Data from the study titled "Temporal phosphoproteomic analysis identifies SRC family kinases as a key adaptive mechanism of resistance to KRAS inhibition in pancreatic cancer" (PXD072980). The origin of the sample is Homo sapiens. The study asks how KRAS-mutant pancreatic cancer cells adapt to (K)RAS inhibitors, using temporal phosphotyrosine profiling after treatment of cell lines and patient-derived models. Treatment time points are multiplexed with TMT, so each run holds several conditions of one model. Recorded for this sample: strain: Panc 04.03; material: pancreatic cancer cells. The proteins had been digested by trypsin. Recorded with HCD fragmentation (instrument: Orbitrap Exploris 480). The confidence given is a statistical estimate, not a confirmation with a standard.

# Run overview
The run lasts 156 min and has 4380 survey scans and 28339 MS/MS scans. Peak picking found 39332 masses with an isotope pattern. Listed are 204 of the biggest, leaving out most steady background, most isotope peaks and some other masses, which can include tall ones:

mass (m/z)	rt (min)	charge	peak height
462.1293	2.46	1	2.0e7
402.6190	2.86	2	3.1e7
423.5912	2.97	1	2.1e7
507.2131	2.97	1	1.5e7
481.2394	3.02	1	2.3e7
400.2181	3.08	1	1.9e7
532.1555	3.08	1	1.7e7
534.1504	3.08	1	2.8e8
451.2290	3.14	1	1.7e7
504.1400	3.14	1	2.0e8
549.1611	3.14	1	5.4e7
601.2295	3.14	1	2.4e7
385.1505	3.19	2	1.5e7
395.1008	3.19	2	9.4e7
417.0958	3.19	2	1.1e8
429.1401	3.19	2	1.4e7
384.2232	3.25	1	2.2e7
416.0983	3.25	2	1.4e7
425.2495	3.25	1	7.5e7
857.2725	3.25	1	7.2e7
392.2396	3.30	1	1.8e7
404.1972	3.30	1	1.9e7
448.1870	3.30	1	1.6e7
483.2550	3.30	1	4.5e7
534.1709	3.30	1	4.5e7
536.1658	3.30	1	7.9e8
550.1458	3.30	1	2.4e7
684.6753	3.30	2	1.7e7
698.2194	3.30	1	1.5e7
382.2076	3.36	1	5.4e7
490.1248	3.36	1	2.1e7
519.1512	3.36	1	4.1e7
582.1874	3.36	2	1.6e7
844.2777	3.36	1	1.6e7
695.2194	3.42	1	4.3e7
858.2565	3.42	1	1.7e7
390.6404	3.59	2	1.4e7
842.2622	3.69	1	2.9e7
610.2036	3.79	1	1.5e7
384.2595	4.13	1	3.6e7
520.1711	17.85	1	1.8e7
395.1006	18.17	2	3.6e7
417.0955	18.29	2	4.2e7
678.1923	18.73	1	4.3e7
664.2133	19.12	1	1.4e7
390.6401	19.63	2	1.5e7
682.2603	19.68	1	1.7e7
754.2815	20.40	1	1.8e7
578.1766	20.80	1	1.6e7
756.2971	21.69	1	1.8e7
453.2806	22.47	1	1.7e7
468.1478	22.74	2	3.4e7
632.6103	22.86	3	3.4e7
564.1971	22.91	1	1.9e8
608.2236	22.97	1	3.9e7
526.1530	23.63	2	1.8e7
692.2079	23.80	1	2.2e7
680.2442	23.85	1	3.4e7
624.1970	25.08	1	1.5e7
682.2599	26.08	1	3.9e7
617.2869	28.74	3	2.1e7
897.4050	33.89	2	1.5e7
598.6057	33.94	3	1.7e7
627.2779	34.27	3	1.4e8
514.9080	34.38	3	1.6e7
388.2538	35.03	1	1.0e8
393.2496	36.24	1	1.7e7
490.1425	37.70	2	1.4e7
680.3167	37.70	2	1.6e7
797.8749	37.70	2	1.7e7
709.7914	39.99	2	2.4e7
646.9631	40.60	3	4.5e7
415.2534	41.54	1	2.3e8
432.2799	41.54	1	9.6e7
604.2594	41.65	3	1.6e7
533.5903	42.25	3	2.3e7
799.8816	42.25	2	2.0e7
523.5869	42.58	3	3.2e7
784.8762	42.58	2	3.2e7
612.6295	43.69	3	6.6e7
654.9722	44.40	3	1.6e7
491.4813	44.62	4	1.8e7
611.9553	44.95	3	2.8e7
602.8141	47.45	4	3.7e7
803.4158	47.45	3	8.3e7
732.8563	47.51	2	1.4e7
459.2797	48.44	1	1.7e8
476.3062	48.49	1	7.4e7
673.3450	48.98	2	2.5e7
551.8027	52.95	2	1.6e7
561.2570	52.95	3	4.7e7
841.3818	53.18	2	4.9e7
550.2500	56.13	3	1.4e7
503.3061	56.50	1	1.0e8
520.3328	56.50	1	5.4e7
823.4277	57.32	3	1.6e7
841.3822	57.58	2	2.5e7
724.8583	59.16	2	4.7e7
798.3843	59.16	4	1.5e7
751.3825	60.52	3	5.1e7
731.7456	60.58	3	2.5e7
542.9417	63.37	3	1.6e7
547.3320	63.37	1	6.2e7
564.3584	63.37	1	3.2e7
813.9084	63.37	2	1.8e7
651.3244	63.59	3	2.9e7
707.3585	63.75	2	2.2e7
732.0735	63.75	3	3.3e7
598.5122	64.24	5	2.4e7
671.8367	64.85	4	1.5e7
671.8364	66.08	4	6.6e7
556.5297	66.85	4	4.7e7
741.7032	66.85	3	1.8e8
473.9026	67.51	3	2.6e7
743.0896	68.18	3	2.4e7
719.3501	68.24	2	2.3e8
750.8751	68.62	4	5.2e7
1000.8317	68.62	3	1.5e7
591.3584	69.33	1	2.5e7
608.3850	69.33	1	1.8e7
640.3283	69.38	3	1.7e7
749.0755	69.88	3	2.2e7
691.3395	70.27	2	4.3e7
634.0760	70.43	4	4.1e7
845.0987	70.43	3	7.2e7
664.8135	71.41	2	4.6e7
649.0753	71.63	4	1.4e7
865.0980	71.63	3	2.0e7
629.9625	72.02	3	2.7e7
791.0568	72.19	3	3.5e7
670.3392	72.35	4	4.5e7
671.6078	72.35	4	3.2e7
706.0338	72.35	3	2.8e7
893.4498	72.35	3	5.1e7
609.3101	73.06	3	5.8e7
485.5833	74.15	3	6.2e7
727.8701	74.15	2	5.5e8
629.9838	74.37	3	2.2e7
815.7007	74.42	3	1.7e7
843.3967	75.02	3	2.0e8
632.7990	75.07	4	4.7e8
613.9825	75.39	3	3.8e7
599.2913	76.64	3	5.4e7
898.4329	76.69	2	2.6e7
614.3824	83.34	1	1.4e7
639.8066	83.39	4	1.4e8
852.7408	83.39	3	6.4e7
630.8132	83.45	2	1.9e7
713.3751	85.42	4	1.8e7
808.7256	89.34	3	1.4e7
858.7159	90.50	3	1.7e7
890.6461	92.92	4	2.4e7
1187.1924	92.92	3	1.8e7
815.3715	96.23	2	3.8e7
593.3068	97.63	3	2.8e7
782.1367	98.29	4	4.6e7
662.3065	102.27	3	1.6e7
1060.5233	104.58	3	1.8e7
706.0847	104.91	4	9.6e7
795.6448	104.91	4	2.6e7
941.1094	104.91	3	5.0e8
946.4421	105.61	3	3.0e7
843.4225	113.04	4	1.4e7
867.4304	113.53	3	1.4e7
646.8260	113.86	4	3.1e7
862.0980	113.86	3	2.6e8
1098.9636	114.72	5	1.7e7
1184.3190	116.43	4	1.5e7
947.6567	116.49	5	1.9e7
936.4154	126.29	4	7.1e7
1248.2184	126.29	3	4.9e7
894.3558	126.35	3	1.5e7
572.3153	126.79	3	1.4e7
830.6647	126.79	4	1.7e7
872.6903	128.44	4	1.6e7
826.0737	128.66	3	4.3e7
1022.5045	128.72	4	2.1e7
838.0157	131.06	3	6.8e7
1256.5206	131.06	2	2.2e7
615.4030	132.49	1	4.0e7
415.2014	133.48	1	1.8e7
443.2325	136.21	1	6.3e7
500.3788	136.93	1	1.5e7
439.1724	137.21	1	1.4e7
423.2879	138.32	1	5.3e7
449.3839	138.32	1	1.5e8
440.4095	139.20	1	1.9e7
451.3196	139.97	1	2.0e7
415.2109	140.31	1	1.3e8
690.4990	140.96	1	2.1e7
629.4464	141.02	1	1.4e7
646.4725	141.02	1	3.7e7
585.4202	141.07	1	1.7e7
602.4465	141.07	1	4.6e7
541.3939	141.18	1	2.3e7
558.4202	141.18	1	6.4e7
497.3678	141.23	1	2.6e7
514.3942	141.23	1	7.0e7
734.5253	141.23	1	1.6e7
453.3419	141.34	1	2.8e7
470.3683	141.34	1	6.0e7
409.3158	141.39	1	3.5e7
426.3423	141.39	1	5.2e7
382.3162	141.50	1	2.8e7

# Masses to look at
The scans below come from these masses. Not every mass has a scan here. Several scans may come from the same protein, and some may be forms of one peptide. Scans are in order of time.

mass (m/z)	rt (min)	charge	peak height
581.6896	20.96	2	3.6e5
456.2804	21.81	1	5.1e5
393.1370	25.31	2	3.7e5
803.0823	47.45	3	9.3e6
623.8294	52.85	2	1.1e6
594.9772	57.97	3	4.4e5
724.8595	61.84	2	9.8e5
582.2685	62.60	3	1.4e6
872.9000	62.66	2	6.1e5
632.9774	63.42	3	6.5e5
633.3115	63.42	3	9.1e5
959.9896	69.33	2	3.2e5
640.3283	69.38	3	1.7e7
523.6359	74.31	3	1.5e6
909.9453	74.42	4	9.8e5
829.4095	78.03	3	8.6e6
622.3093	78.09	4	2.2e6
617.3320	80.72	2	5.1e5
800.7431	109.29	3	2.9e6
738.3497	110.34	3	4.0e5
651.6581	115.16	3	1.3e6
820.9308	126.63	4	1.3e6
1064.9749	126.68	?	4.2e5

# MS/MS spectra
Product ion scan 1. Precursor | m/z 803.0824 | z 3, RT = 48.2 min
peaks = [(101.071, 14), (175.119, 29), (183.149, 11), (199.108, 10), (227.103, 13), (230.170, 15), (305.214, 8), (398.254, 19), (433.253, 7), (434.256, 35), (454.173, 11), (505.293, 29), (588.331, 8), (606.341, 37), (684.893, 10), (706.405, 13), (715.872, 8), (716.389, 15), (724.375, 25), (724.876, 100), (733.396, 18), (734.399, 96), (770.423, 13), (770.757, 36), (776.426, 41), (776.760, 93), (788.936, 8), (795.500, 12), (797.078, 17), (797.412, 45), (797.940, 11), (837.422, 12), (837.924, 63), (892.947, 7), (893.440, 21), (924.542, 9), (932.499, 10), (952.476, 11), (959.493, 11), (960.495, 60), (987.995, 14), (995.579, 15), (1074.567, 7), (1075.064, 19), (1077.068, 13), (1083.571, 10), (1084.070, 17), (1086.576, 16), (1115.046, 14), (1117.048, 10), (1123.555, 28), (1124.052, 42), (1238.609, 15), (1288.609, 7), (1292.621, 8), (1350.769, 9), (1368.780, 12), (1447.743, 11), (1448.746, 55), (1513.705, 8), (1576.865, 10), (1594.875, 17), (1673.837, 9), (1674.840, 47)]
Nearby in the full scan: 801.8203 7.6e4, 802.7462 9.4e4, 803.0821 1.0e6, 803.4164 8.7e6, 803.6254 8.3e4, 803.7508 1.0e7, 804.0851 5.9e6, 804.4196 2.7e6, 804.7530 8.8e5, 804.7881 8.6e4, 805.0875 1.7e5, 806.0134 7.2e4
Match: not identified

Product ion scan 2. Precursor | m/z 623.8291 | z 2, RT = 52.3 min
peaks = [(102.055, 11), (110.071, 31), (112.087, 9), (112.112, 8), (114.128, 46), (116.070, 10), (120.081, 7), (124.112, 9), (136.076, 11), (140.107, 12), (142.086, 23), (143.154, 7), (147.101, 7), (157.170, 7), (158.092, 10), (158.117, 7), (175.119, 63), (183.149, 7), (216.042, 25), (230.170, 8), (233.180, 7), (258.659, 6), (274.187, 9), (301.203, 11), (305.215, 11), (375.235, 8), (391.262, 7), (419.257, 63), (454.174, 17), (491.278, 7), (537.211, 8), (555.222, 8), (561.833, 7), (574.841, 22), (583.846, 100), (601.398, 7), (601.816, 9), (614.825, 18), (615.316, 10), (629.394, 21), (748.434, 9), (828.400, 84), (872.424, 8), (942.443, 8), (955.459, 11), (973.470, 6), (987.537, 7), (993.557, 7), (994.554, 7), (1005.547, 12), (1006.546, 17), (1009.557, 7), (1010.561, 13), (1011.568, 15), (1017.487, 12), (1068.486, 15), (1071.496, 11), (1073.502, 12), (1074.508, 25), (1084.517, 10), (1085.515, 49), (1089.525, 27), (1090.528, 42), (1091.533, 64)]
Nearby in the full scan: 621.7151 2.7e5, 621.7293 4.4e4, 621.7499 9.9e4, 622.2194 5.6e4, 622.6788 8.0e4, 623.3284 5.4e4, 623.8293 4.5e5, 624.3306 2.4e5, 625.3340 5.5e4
Match: (tmtpro)-NPIY(ph)TVR (almost certain, 99%)
Protein: Disks large homolog 5 (DLG5, Q8TDM6)
Labelled peaks: Imm-R-NH3 112.087 | Imm-Y 136.076 | y1-NH3 158.092 | y1 175.119 | Imm-Y(ph) 216.042 | y2 274.187 | whole tag 305.215 | y3 375.235 | a1 391.262 | b1 419.257 | internal PIY(ph) 454.174 | internal PIY(ph)T 555.222 | parent-H3PO4++ 574.841 | a3 601.398 | parent-H2O++ 614.825 | parent-NH3++ 615.316 | b3 629.394 | y6 828.400 | b4 872.424 | b5-H2O 955.459 | b5 973.470

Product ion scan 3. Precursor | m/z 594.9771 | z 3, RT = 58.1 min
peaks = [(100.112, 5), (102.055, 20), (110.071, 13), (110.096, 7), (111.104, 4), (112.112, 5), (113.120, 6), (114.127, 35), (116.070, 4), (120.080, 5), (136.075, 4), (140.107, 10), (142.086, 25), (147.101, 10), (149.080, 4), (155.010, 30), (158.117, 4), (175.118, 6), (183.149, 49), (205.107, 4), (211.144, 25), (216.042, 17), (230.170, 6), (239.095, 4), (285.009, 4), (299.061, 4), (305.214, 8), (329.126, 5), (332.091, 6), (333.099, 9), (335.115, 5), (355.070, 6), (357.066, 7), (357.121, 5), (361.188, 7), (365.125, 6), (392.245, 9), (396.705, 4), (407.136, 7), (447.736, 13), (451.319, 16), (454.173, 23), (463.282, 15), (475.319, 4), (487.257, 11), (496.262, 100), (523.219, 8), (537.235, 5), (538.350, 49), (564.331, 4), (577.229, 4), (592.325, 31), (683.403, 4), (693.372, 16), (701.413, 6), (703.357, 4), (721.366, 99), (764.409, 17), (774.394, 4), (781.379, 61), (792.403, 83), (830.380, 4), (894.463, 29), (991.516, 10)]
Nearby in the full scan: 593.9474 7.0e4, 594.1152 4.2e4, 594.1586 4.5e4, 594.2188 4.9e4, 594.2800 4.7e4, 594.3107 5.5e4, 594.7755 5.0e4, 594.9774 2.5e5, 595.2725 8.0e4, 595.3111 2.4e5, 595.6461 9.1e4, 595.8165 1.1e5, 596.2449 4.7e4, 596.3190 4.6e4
Match: (tmtpro)-SAEEAPLY(ph)SK(tmtpro) (almost certain, 99%)
Protein: Tyrosine-protein phosphatase non-receptor type 18 (PTPN18, Q99952)
Labelled peaks: Imm-E 102.055 | Imm-Y 136.075 | internal PL-CO 183.149 | internal PL 211.144 | Imm-Y(ph) 216.042 | whole tag 305.214 | internal LY(ph)-CO 329.126 | internal LY(ph) 357.121 | b1 392.245 | y4++ 447.736 | y1 451.319 | internal PLY(ph) 454.173 | b2 463.282 | y5-H2O++ 487.257 | y5++ 496.262 | y2 538.350 | a3 564.331 | b3 592.325 | a4 693.372 | b4-H2O 703.357 | b4 721.366 | a5 764.409 | b5-H2O 774.394 | y3 781.379 | b5 792.403 | y4 894.463 | y5 991.516

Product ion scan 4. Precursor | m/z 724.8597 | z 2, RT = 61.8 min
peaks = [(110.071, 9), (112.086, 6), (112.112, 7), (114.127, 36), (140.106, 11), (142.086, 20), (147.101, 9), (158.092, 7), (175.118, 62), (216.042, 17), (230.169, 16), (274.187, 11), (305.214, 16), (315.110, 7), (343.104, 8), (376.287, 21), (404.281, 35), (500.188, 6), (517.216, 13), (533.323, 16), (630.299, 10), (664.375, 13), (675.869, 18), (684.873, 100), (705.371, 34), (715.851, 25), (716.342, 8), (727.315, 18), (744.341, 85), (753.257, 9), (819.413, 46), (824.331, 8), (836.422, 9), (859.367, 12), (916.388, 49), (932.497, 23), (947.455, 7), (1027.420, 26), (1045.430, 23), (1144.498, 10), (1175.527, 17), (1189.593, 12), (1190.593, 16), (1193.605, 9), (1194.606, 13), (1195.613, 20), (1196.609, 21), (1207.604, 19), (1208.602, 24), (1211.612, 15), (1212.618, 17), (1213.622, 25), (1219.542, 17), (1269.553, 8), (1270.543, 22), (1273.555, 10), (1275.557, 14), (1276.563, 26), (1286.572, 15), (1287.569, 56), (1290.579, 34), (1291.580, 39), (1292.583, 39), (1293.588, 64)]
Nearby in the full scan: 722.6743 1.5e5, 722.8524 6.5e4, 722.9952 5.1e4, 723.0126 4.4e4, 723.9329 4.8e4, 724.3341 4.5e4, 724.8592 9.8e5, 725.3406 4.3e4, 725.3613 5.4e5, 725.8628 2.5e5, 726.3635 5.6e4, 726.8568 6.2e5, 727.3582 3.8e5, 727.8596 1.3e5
Match: (tmtpro)-VEGDNIY(ph)VR (almost certain, 99%)
Protein: Band 4.1-like protein 2 (EPB41L2, O43491)
Labelled peaks: Imm-R-NH3 112.086 | y1-NH3 158.092 | y1 175.118 | Imm-Y(ph) 216.042 | y2 274.187 | whole tag 305.214 | a1 376.287 | b1 404.281 | y3-NH3 500.188 | y3 517.216 | b2 533.323 | y4 630.299 | parent-H3PO4++ 675.869 | b4 705.371 | parent-H2O++ 715.851 | parent-NH3++ 716.342 | y5-NH3 727.315 | y5 744.341 | b5 819.413 | y6 859.367 | y7 916.388 | b6 932.497 | y8-H2O 1027.420 | y8 1045.430 | b7 1175.527

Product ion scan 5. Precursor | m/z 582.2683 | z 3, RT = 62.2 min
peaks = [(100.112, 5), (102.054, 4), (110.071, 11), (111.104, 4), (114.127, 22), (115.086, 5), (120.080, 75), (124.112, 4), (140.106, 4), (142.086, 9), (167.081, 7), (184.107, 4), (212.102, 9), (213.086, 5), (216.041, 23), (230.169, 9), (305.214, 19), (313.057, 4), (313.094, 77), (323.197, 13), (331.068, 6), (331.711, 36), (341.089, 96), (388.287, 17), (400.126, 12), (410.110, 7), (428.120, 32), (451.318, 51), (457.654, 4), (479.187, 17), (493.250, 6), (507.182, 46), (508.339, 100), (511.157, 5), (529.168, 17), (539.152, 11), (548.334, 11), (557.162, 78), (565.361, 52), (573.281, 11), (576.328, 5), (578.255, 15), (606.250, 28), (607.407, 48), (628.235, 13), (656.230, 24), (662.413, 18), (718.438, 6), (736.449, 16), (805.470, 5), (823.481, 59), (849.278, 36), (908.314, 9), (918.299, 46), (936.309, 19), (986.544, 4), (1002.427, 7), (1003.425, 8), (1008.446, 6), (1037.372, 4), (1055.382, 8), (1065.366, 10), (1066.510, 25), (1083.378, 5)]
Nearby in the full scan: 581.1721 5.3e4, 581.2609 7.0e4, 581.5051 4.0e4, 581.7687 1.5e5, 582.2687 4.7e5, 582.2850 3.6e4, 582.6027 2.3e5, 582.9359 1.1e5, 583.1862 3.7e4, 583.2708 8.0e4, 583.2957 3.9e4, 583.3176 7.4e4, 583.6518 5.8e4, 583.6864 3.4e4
Match: (tmtpro)-S(ph)EGT(ph)M(ox)PPNK(tmtpro) (highly likely, 90%)
Protein: Homeobox and leucine zipper protein Homez (HOMEZ, Q8IX15)
Labelled peaks: Imm-E 102.054 | whole tag 305.214 | y3-NH3++ 323.197 | y3++ 331.711 | y1 451.318 | y2-NH3 548.334 | y2 565.361 | y3 662.413 | a6 1055.382 | b6-H2O 1065.366 | b6 1083.378

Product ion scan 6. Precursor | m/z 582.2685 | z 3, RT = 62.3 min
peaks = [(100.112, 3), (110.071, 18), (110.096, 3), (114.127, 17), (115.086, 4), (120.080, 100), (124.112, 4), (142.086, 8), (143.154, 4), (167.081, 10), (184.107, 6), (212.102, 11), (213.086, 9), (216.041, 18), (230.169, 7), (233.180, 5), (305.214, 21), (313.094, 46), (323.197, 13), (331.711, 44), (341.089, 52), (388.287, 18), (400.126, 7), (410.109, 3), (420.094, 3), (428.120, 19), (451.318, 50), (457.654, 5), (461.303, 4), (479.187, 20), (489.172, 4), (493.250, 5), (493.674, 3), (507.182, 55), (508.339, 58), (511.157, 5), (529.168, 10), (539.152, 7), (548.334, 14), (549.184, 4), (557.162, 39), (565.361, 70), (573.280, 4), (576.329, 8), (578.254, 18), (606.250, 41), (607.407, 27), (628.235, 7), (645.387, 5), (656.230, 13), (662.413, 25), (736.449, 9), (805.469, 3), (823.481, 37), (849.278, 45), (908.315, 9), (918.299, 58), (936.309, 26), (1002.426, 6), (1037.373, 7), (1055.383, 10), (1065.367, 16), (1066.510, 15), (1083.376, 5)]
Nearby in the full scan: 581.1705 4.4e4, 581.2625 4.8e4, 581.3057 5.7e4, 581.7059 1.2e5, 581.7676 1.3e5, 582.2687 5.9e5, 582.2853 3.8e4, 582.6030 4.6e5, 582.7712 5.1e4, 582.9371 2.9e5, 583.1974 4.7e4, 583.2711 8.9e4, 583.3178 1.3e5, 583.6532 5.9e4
Same precursor as scan 5 and at about the same time. Shared peaks include that scan's b6, y1, y2, y3 and y3++.
Match: (tmtpro)-S(ph)EGT(ph)M(ox)PPNK(tmtpro) (highly likely, 85%)
Protein: Homeobox and leucine zipper protein Homez (HOMEZ, Q8IX15)
Labelled peaks: whole tag 305.214 | y3-NH3++ 323.197 | y3++ 331.711 | y1 451.318 | y2-NH3 548.334 | y2 565.361 | y3-NH3 645.387 | y3 662.413 | a6 1055.383 | b6-H2O 1065.367 | b6 1083.376

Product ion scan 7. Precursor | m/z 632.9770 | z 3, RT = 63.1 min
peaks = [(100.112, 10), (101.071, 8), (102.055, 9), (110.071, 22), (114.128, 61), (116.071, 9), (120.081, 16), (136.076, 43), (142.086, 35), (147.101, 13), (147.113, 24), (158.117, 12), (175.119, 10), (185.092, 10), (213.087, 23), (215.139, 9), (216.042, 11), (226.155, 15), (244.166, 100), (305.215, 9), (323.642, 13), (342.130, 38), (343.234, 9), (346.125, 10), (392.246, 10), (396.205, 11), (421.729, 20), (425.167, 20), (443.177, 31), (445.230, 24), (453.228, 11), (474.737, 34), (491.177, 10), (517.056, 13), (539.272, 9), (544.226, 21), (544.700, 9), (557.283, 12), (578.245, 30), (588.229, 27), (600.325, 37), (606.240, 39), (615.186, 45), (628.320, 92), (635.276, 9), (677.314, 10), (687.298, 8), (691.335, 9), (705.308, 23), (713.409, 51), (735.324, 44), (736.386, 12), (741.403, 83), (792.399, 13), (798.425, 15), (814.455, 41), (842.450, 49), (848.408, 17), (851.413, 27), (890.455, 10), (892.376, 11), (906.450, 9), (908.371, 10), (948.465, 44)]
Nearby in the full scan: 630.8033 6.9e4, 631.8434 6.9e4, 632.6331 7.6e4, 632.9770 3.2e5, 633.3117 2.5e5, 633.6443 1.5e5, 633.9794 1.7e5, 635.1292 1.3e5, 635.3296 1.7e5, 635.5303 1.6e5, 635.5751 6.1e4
Match: none found

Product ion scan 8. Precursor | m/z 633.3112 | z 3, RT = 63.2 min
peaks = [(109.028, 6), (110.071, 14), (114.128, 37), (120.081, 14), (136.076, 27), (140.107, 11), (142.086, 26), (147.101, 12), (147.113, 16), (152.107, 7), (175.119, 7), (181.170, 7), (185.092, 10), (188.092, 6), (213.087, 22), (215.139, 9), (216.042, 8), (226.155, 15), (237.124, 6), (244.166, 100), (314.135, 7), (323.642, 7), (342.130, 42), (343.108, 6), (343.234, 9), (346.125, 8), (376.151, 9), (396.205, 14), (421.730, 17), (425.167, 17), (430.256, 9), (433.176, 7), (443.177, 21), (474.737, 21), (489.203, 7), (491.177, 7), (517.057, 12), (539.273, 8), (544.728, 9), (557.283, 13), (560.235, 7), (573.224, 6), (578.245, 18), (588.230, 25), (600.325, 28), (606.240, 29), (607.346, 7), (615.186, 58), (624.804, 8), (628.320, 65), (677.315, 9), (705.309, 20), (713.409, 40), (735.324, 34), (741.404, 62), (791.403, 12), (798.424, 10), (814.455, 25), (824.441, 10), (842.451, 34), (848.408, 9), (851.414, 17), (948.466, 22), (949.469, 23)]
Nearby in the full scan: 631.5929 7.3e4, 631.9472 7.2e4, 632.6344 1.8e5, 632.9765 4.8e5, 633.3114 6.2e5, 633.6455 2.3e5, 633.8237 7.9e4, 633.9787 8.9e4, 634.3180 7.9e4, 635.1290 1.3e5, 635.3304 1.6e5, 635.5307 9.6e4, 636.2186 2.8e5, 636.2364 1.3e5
Match: no peptide assigned

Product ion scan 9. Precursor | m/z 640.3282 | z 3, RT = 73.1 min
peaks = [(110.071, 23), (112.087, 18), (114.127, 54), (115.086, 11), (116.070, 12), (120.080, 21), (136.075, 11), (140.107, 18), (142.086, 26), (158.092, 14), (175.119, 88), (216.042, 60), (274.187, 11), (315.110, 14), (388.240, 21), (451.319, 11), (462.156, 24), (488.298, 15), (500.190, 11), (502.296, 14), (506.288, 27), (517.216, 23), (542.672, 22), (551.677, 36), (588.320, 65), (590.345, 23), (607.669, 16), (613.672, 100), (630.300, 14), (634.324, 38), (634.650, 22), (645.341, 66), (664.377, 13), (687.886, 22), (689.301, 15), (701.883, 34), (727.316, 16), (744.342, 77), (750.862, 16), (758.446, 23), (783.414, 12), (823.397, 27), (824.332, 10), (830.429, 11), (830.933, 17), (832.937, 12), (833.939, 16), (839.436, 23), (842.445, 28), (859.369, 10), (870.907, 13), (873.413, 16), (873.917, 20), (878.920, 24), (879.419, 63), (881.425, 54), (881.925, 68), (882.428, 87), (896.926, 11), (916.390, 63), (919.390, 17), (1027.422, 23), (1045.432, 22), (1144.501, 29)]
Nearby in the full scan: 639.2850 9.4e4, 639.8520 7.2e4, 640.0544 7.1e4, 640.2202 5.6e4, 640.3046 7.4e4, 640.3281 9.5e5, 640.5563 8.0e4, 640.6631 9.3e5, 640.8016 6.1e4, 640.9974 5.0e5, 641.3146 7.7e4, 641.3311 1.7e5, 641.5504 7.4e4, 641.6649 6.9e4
Relative to scan 4, the neutral mass is about 470.26 Da heavier. Recurring here: scan 4's y1, y2, y3, y4, y5, y6, y7 and y8.
Match: (tmtpro)-NSLRVEGDNIY(ph)VR (almost certain, 99%)
Protein: Band 4.1-like protein 2 (EPB41L2, O43491)
Labelled peaks: Imm-R-NH3 112.087 | Imm-Y 136.075 | y1-NH3 158.092 | y1 175.119 | Imm-Y(ph) 216.042 | y2 274.187 | b4++ 388.240 | y3-NH3 500.190 | b6++ 502.296 | b2 506.288 | y3 517.216 | b8++ 588.320 | parent-H3PO4+++ 607.669 | y4 630.300 | parent-H2O+++ 634.324 | parent-NH3+++ 634.650 | b9++ 645.341 | b10++ 701.883 | y5-NH3 727.316 | y5 744.342 | y12++ 750.862 | b4-NH3 758.446 | b11++ 823.397 | y6 859.369 | y7 916.390 | y8-H2O 1027.422 | y8 1045.432 | y9 1144.501

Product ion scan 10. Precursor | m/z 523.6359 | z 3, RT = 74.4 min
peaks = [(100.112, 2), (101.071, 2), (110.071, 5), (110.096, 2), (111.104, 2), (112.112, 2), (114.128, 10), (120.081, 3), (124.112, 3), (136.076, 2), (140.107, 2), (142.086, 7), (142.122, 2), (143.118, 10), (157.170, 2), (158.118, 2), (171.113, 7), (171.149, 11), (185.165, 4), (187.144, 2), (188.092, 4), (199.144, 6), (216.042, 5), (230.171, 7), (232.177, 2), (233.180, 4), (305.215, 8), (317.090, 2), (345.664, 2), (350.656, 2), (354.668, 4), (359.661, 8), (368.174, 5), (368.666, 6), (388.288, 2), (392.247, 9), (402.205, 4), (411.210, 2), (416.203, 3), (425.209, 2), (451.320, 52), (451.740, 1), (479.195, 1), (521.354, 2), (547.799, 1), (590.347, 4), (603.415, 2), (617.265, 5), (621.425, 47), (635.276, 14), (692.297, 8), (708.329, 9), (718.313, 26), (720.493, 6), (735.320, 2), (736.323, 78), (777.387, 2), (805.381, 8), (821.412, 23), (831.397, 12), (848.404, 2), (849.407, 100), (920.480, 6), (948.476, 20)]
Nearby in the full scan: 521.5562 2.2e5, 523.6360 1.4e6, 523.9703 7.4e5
Match: (tmtpro)-SY(ph)TLVVAK(tmtpro) (almost certain, 99%)
Protein: Band 4.1-like protein 2 (EPB41L2, O43491)
Labelled peaks: Imm-Y 136.076 | internal VA-CO 143.118 | internal VA 171.113 | internal VV-CO 171.149 | internal VV 199.144 | Imm-Y(ph) 216.042 | whole tag 305.215 | b1 392.247 | y1 451.320 | y3-H2O 603.415 | b2-H2O 617.265 | y3 621.425 | b2 635.276 | a3 708.329 | b3-H2O 718.313 | y4 720.493 | b3 736.323 | a4 821.412 | b4-H2O 831.397 | b4 849.407 | a5 920.480 | b5 948.476

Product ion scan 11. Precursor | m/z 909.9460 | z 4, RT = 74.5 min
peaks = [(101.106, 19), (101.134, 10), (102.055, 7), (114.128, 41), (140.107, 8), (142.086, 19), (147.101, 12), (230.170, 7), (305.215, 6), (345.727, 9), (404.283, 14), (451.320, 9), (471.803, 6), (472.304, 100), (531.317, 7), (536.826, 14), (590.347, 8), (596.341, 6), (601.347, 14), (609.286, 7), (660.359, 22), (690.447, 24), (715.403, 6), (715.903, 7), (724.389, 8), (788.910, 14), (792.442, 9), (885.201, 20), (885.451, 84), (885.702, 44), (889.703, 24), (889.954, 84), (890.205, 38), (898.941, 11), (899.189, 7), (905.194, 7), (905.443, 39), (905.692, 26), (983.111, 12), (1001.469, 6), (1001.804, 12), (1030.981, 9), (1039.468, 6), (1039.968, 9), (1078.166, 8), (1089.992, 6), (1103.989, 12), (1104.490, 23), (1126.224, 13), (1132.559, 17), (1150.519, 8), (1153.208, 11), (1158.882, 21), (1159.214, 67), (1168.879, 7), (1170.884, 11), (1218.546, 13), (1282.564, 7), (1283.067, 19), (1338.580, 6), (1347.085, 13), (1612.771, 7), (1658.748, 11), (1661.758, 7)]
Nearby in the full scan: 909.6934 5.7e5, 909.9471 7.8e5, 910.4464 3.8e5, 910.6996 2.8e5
Match: (tmtpro)-VTEGTIREEQEY(ph)EEEVEEEPRPAAK(tmtpro) as its M+1 isotope (almost certain, 99%)
Protein: Band 4.1-like protein 2 (EPB41L2, O43491)
Labelled peaks: Imm-E 102.055 | whole tag 305.215 | y4++ 345.727 | b1 404.283 | y1 451.320 | y6++ 472.304 | b7++ 531.317 | y7++ 536.826 | y8++ 601.347 | b9++ 660.359 | y4 690.447 | y10++ 715.403 | y10++ 13C 715.903 | b10++ 724.389 | b11++ 788.910 | b5 792.442 | parent-H3PO4++++ 885.201 | parent-H3PO4++++ 13C 885.451 | parent-H3PO4++++ 13C2 885.702 | parent-H2O++++ 905.194 | parent-NH3++++ 905.443 | parent-NH3++++ 13C 905.692 | y22+++ 1001.469 | y22+++ 13C 1001.804 | b14++ 1039.468 | b14++ 13C 1039.968 | y24+++ 1078.166 | b15++ 1103.989 | b15++ 13C 1104.490 | y16-NH3++ 1150.519 | b18++ 1282.564 | b18++ 13C 1283.067 | b19-NH3++ 1338.580 | b19++ 1347.085

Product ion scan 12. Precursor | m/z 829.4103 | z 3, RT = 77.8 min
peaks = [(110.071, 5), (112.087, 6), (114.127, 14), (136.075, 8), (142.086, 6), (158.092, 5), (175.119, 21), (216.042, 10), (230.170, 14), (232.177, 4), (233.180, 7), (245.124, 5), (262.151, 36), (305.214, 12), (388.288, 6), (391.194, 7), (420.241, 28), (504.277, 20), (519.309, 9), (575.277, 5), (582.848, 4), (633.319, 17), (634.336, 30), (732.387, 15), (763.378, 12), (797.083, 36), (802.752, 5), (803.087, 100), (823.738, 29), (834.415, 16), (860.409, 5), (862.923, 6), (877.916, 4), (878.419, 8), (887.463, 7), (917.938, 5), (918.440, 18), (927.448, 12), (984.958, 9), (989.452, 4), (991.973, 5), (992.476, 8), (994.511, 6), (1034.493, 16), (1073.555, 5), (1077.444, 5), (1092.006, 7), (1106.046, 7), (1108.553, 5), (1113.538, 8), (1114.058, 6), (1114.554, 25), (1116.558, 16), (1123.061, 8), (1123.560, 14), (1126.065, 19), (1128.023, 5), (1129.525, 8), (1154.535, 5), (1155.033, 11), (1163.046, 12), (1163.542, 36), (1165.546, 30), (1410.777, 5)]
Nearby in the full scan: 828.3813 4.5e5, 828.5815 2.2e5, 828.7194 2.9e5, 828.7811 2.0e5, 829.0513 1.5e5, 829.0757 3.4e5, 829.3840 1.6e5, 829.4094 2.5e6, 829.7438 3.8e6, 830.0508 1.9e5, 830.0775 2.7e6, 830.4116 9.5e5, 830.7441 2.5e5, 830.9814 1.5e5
Match: (tmtpro)-DVDEAY(ph)MNK(tmtpro)VELESR (almost certain, 99%)
Protein: Keratin, type II cytoskeletal 8 (KRT8, P05787) (or a close relative)
Labelled peaks: Imm-R-NH3 112.087 | Imm-Y 136.075 | y1-NH3 158.092 | y1 175.119 | Imm-Y(ph) 216.042 | y2-NH3 245.124 | y2 262.151 | whole tag 305.214 | y3 391.194 | b1 420.241 | y4 504.277 | b2 519.309 | y7++ 582.848 | y5 633.319 | b3 634.336 | y6 732.387 | b4 763.378 | parent-NH3+++ 823.738 | b5 834.415 | b9++ 877.916 | b9++ 13C 878.419 | y12-H2O++ 917.938 | b10-H2O++ 918.440 | b10++ 927.448 | b11++ 991.973 | b11++ 13C 992.476 | b6 1077.444

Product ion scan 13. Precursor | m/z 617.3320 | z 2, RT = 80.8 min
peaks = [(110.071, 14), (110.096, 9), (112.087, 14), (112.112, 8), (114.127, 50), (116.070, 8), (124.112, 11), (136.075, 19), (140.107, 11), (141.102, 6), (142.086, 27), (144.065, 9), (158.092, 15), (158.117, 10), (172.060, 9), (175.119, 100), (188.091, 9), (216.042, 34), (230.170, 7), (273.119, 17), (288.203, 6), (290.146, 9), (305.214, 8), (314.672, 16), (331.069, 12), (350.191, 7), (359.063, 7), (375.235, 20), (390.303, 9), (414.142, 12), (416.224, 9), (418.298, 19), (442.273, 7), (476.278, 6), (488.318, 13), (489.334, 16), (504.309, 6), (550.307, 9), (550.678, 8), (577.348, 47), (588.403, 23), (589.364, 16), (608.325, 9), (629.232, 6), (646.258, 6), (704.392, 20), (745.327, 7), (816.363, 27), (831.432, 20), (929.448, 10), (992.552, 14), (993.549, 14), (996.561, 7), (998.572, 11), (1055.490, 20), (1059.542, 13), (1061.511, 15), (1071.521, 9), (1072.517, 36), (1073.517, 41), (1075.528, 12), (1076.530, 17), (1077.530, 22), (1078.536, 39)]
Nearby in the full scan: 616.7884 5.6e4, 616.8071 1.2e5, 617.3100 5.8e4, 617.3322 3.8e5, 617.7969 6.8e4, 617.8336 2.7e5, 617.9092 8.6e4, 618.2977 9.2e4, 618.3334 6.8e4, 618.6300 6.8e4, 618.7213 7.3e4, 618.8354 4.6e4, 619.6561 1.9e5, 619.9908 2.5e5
Match: (tmtpro)-LAVY(ph)IDR (almost certain, 99%)
Protein: Prelamin-A/C (LMNA, P02545)
Labelled peaks: Imm-R-NH3 112.087 | Imm-Y 136.075 | y1-NH3 158.092 | y1 175.119 | Imm-Y(ph) 216.042 | y2-NH3 273.119 | y2 290.146 | whole tag 305.214 | a1 390.303 | internal AVY(ph) 414.142 | b1 418.298 | b2 489.334 | b3 588.403 | parent-H2O++ 608.325 | y4-NH3 629.232 | y4 646.258 | y5 745.327 | y6 816.363 | b4 831.432 | b6 1059.542

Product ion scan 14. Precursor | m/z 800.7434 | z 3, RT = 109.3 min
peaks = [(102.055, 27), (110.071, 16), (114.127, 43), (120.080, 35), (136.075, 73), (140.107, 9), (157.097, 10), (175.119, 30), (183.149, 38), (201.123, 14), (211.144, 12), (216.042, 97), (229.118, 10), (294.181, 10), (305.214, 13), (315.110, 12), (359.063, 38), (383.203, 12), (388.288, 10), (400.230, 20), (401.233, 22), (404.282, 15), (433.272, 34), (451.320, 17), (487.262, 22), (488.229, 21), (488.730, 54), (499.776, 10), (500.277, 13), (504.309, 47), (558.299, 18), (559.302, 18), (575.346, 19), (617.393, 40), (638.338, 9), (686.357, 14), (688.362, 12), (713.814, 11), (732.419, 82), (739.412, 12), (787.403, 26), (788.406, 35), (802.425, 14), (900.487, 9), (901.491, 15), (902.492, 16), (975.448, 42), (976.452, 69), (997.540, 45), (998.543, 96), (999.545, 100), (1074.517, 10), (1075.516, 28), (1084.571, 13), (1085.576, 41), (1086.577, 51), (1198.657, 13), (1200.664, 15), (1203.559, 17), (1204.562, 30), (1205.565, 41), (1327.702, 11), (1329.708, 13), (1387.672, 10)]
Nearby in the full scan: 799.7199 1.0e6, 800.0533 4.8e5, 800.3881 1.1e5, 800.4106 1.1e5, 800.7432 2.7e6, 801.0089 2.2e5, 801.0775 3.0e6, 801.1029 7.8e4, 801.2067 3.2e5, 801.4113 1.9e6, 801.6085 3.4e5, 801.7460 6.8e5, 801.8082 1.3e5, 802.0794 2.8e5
Match: (tmtpro)-QALDY(ph)VELSPLTQASPQR (almost certain, 99%)
Protein: TRIO and F-actin-binding protein (TRIOBP, Q9H2D6)
Labelled peaks: Imm-E 102.055 | Imm-Y 136.075 | y1 175.119 | Imm-Y(ph) 216.042 | whole tag 305.214 | y3-NH3 383.203 | y3 400.230 | b1 433.272 | y4 487.262 | b2 504.309 | y5 558.299 | b3 617.393 | y6 686.357 | b4 732.419 | y7 787.403 | y8 900.487 | b5 975.448 | y9 997.540 | b6 1074.517 | y10 1084.571 | b7 1203.559

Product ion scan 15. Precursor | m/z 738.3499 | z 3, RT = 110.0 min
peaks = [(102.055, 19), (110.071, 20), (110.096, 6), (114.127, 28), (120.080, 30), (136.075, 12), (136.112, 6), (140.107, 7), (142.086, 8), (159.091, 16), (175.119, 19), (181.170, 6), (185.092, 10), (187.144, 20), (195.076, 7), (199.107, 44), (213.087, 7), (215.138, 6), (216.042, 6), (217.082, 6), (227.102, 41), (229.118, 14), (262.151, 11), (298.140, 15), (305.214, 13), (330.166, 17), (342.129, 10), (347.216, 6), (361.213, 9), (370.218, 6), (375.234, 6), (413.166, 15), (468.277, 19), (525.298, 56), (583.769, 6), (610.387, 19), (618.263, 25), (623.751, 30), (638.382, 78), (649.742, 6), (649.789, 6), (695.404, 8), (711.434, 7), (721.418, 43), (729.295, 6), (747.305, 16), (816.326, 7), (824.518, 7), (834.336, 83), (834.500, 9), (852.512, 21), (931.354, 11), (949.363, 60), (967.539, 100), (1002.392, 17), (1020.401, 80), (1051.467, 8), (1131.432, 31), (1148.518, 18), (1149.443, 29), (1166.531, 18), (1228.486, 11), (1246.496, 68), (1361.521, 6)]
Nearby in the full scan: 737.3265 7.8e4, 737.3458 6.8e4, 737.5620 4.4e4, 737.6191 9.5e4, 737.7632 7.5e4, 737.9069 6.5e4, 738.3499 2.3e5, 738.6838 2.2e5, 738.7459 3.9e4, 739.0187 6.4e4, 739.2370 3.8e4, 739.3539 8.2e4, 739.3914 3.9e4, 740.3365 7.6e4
Match: (tmtpro)-YGLTLDPEADSEY(ph)LSR (almost certain, 99%)
Protein: Supervillin (SVIL, O95425)
Labelled peaks: Imm-E 102.055 | Imm-Y 136.075 | y1 175.119 | internal DP-CO 185.092 | internal LT-CO 187.144 | internal PE-CO 199.107 | internal DP 213.087 | internal LT 215.138 | Imm-Y(ph) 216.042 | internal SE 217.082 | internal PE 227.102 | internal LD 229.118 | y2 262.151 | internal PEA 298.140 | whole tag 305.214 | internal TLD 330.166 | internal DPE 342.129 | y3 375.234 | internal DPEA 413.166 | b1 468.277 | b2 525.298 | a3 610.387 | y4 618.263 | y10++ 623.751 | b3 638.382 | b4-H2O 721.418 | y5-H2O 729.295 | y5 747.305 | y6-H2O 816.326 | a5 824.518 | y6 834.336 | b5-H2O 834.500 | b5 852.512 | y7-H2O 931.354 | y7 949.363 | b6 967.539 | y8-H2O 1002.392 | y8 1020.401 | y9-H2O 1131.432 | y9 1149.443 | y10-H2O 1228.486 | y10 1246.496 | y11 1361.521

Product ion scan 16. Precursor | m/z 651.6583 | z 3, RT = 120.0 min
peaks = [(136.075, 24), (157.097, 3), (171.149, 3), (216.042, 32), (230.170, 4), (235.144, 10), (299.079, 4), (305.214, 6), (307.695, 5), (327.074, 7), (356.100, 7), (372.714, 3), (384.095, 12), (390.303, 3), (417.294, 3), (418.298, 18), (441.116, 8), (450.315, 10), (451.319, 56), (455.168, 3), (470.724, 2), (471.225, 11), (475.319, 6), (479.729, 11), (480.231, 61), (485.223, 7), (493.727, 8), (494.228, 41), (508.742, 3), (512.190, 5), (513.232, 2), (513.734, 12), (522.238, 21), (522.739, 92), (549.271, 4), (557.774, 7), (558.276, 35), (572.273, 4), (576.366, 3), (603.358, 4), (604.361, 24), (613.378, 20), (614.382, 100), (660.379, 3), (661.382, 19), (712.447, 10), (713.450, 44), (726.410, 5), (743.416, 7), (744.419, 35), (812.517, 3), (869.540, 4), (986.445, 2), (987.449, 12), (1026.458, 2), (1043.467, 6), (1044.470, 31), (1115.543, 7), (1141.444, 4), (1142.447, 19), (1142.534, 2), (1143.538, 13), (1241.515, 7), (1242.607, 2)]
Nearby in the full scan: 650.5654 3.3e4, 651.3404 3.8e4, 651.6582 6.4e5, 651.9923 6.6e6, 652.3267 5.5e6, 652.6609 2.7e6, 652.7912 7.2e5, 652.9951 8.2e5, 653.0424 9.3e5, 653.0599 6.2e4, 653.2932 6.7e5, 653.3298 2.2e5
Match: no peptide assigned

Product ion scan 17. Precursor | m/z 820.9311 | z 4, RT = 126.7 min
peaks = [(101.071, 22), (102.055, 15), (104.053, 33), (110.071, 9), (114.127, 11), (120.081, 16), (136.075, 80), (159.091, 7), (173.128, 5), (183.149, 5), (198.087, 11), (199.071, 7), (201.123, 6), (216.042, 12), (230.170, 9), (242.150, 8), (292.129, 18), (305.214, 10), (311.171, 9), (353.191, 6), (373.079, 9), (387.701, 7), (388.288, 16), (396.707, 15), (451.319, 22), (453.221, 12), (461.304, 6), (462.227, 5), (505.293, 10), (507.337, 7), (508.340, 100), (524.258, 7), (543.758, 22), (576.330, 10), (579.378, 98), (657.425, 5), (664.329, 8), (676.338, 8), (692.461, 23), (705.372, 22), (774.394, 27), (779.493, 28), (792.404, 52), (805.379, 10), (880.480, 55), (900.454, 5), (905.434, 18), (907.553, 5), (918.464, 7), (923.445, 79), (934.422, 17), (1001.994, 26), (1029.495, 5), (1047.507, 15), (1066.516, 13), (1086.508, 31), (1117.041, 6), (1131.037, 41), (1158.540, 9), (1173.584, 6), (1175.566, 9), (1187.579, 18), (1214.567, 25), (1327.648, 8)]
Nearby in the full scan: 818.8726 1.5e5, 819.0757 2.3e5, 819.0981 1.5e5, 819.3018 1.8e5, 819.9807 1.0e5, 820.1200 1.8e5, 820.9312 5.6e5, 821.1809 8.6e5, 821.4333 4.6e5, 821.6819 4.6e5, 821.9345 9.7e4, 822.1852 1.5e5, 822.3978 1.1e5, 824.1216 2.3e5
Match: (tmtpro)-AEAESMYQIK(tmtpro)Y(ph)EELQSLAGK(tmtpro) (almost certain, 99%)
Protein: Keratin, type II cytoskeletal 8 (KRT8, P05787) (or a close relative)
Labelled peaks: Imm-Q 101.071 | Imm-E 102.055 | Imm-M 104.053 | Imm-Y 136.075 | internal SL-CO 173.128 | internal SL 201.123 | Imm-Y(ph) 216.042 | internal QI 242.150 | internal YQ 292.129 | whole tag 305.214 | internal Y(ph)E 373.079 | y1 451.319 | b2 505.293 | y2 508.340 | b3 576.330 | y3 579.378 | internal K(tmtpro)Y(ph) 676.338 | y4 692.461 | b4 705.372 | b5-H2O 774.394 | y5 779.493 | b5 792.404 | internal K(tmtpro)Y(ph)E 805.379 | b10++ 880.480 | b6-H2O 905.434 | y6 907.553 | internal IK(tmtpro)Y(ph)E 918.464 | b6 923.445 | internal K(tmtpro)Y(ph)EE 934.422 | b11++ 1001.994 | b12++ 1066.516 | b7 1086.508 | b13++ 1131.037 | b14++ 1187.579 | b8 1214.567 | b9 1327.648

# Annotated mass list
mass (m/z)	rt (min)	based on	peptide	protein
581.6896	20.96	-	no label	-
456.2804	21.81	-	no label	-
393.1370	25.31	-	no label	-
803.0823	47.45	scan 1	no label	-
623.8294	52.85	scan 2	(tmtpro)-NPIY(ph)TVR	DLG5
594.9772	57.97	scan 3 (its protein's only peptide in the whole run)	(tmtpro)-SAEEAPLY(ph)SK(tmtpro)	PTPN18 (rests on one peptide)
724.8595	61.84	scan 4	(tmtpro)-VEGDNIY(ph)VR	EPB41L2
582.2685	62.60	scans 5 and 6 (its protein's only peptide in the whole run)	(tmtpro)-S(ph)EGT(ph)M(ox)PPNK(tmtpro)	HOMEZ (rests on one peptide)
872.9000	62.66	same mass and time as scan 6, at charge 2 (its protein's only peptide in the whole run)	(tmtpro)-S(ph)EGT(ph)M(ox)PPNK(tmtpro)	HOMEZ (rests on one peptide)
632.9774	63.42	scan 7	no label	-
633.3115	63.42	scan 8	no label	-
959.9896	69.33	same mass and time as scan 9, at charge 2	(tmtpro)-NSLRVEGDNIY(ph)VR	EPB41L2
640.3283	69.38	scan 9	(tmtpro)-NSLRVEGDNIY(ph)VR	EPB41L2
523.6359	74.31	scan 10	(tmtpro)-SY(ph)TLVVAK(tmtpro)	EPB41L2
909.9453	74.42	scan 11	(tmtpro)-VTEGTIREEQEY(ph)EEEVEEEPRPAAK(tmtpro) as its M+1 isotope	EPB41L2
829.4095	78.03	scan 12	(tmtpro)-DVDEAY(ph)MNK(tmtpro)VELESR	KRT8 (or a close relative)
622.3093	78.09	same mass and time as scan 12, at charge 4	(tmtpro)-DVDEAY(ph)MNK(tmtpro)VELESR	KRT8 (or a close relative)
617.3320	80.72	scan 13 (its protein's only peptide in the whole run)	(tmtpro)-LAVY(ph)IDR	LMNA (rests on one peptide)
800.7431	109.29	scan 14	(tmtpro)-QALDY(ph)VELSPLTQASPQR	TRIOBP
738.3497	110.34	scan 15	(tmtpro)-YGLTLDPEADSEY(ph)LSR	SVIL
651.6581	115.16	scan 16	no label	-
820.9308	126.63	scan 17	(tmtpro)-AEAESMYQIK(tmtpro)Y(ph)EELQSLAGK(tmtpro)	KRT8 (or a close relative)
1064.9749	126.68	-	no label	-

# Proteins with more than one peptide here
- Scans 4, 9, 10 and 11: 4 peptides of Band 4.1-like protein 2 (EPB41L2, O43491). These scans cover residues 87-94, 613-625 and 762-786 of its 1005 residues.
- Scans 12 and 17: 2 peptides of Keratin, type II cytoskeletal 8 (KRT8, P05787). These scans cover residues 199-213 and 276-295 of its 483 residues.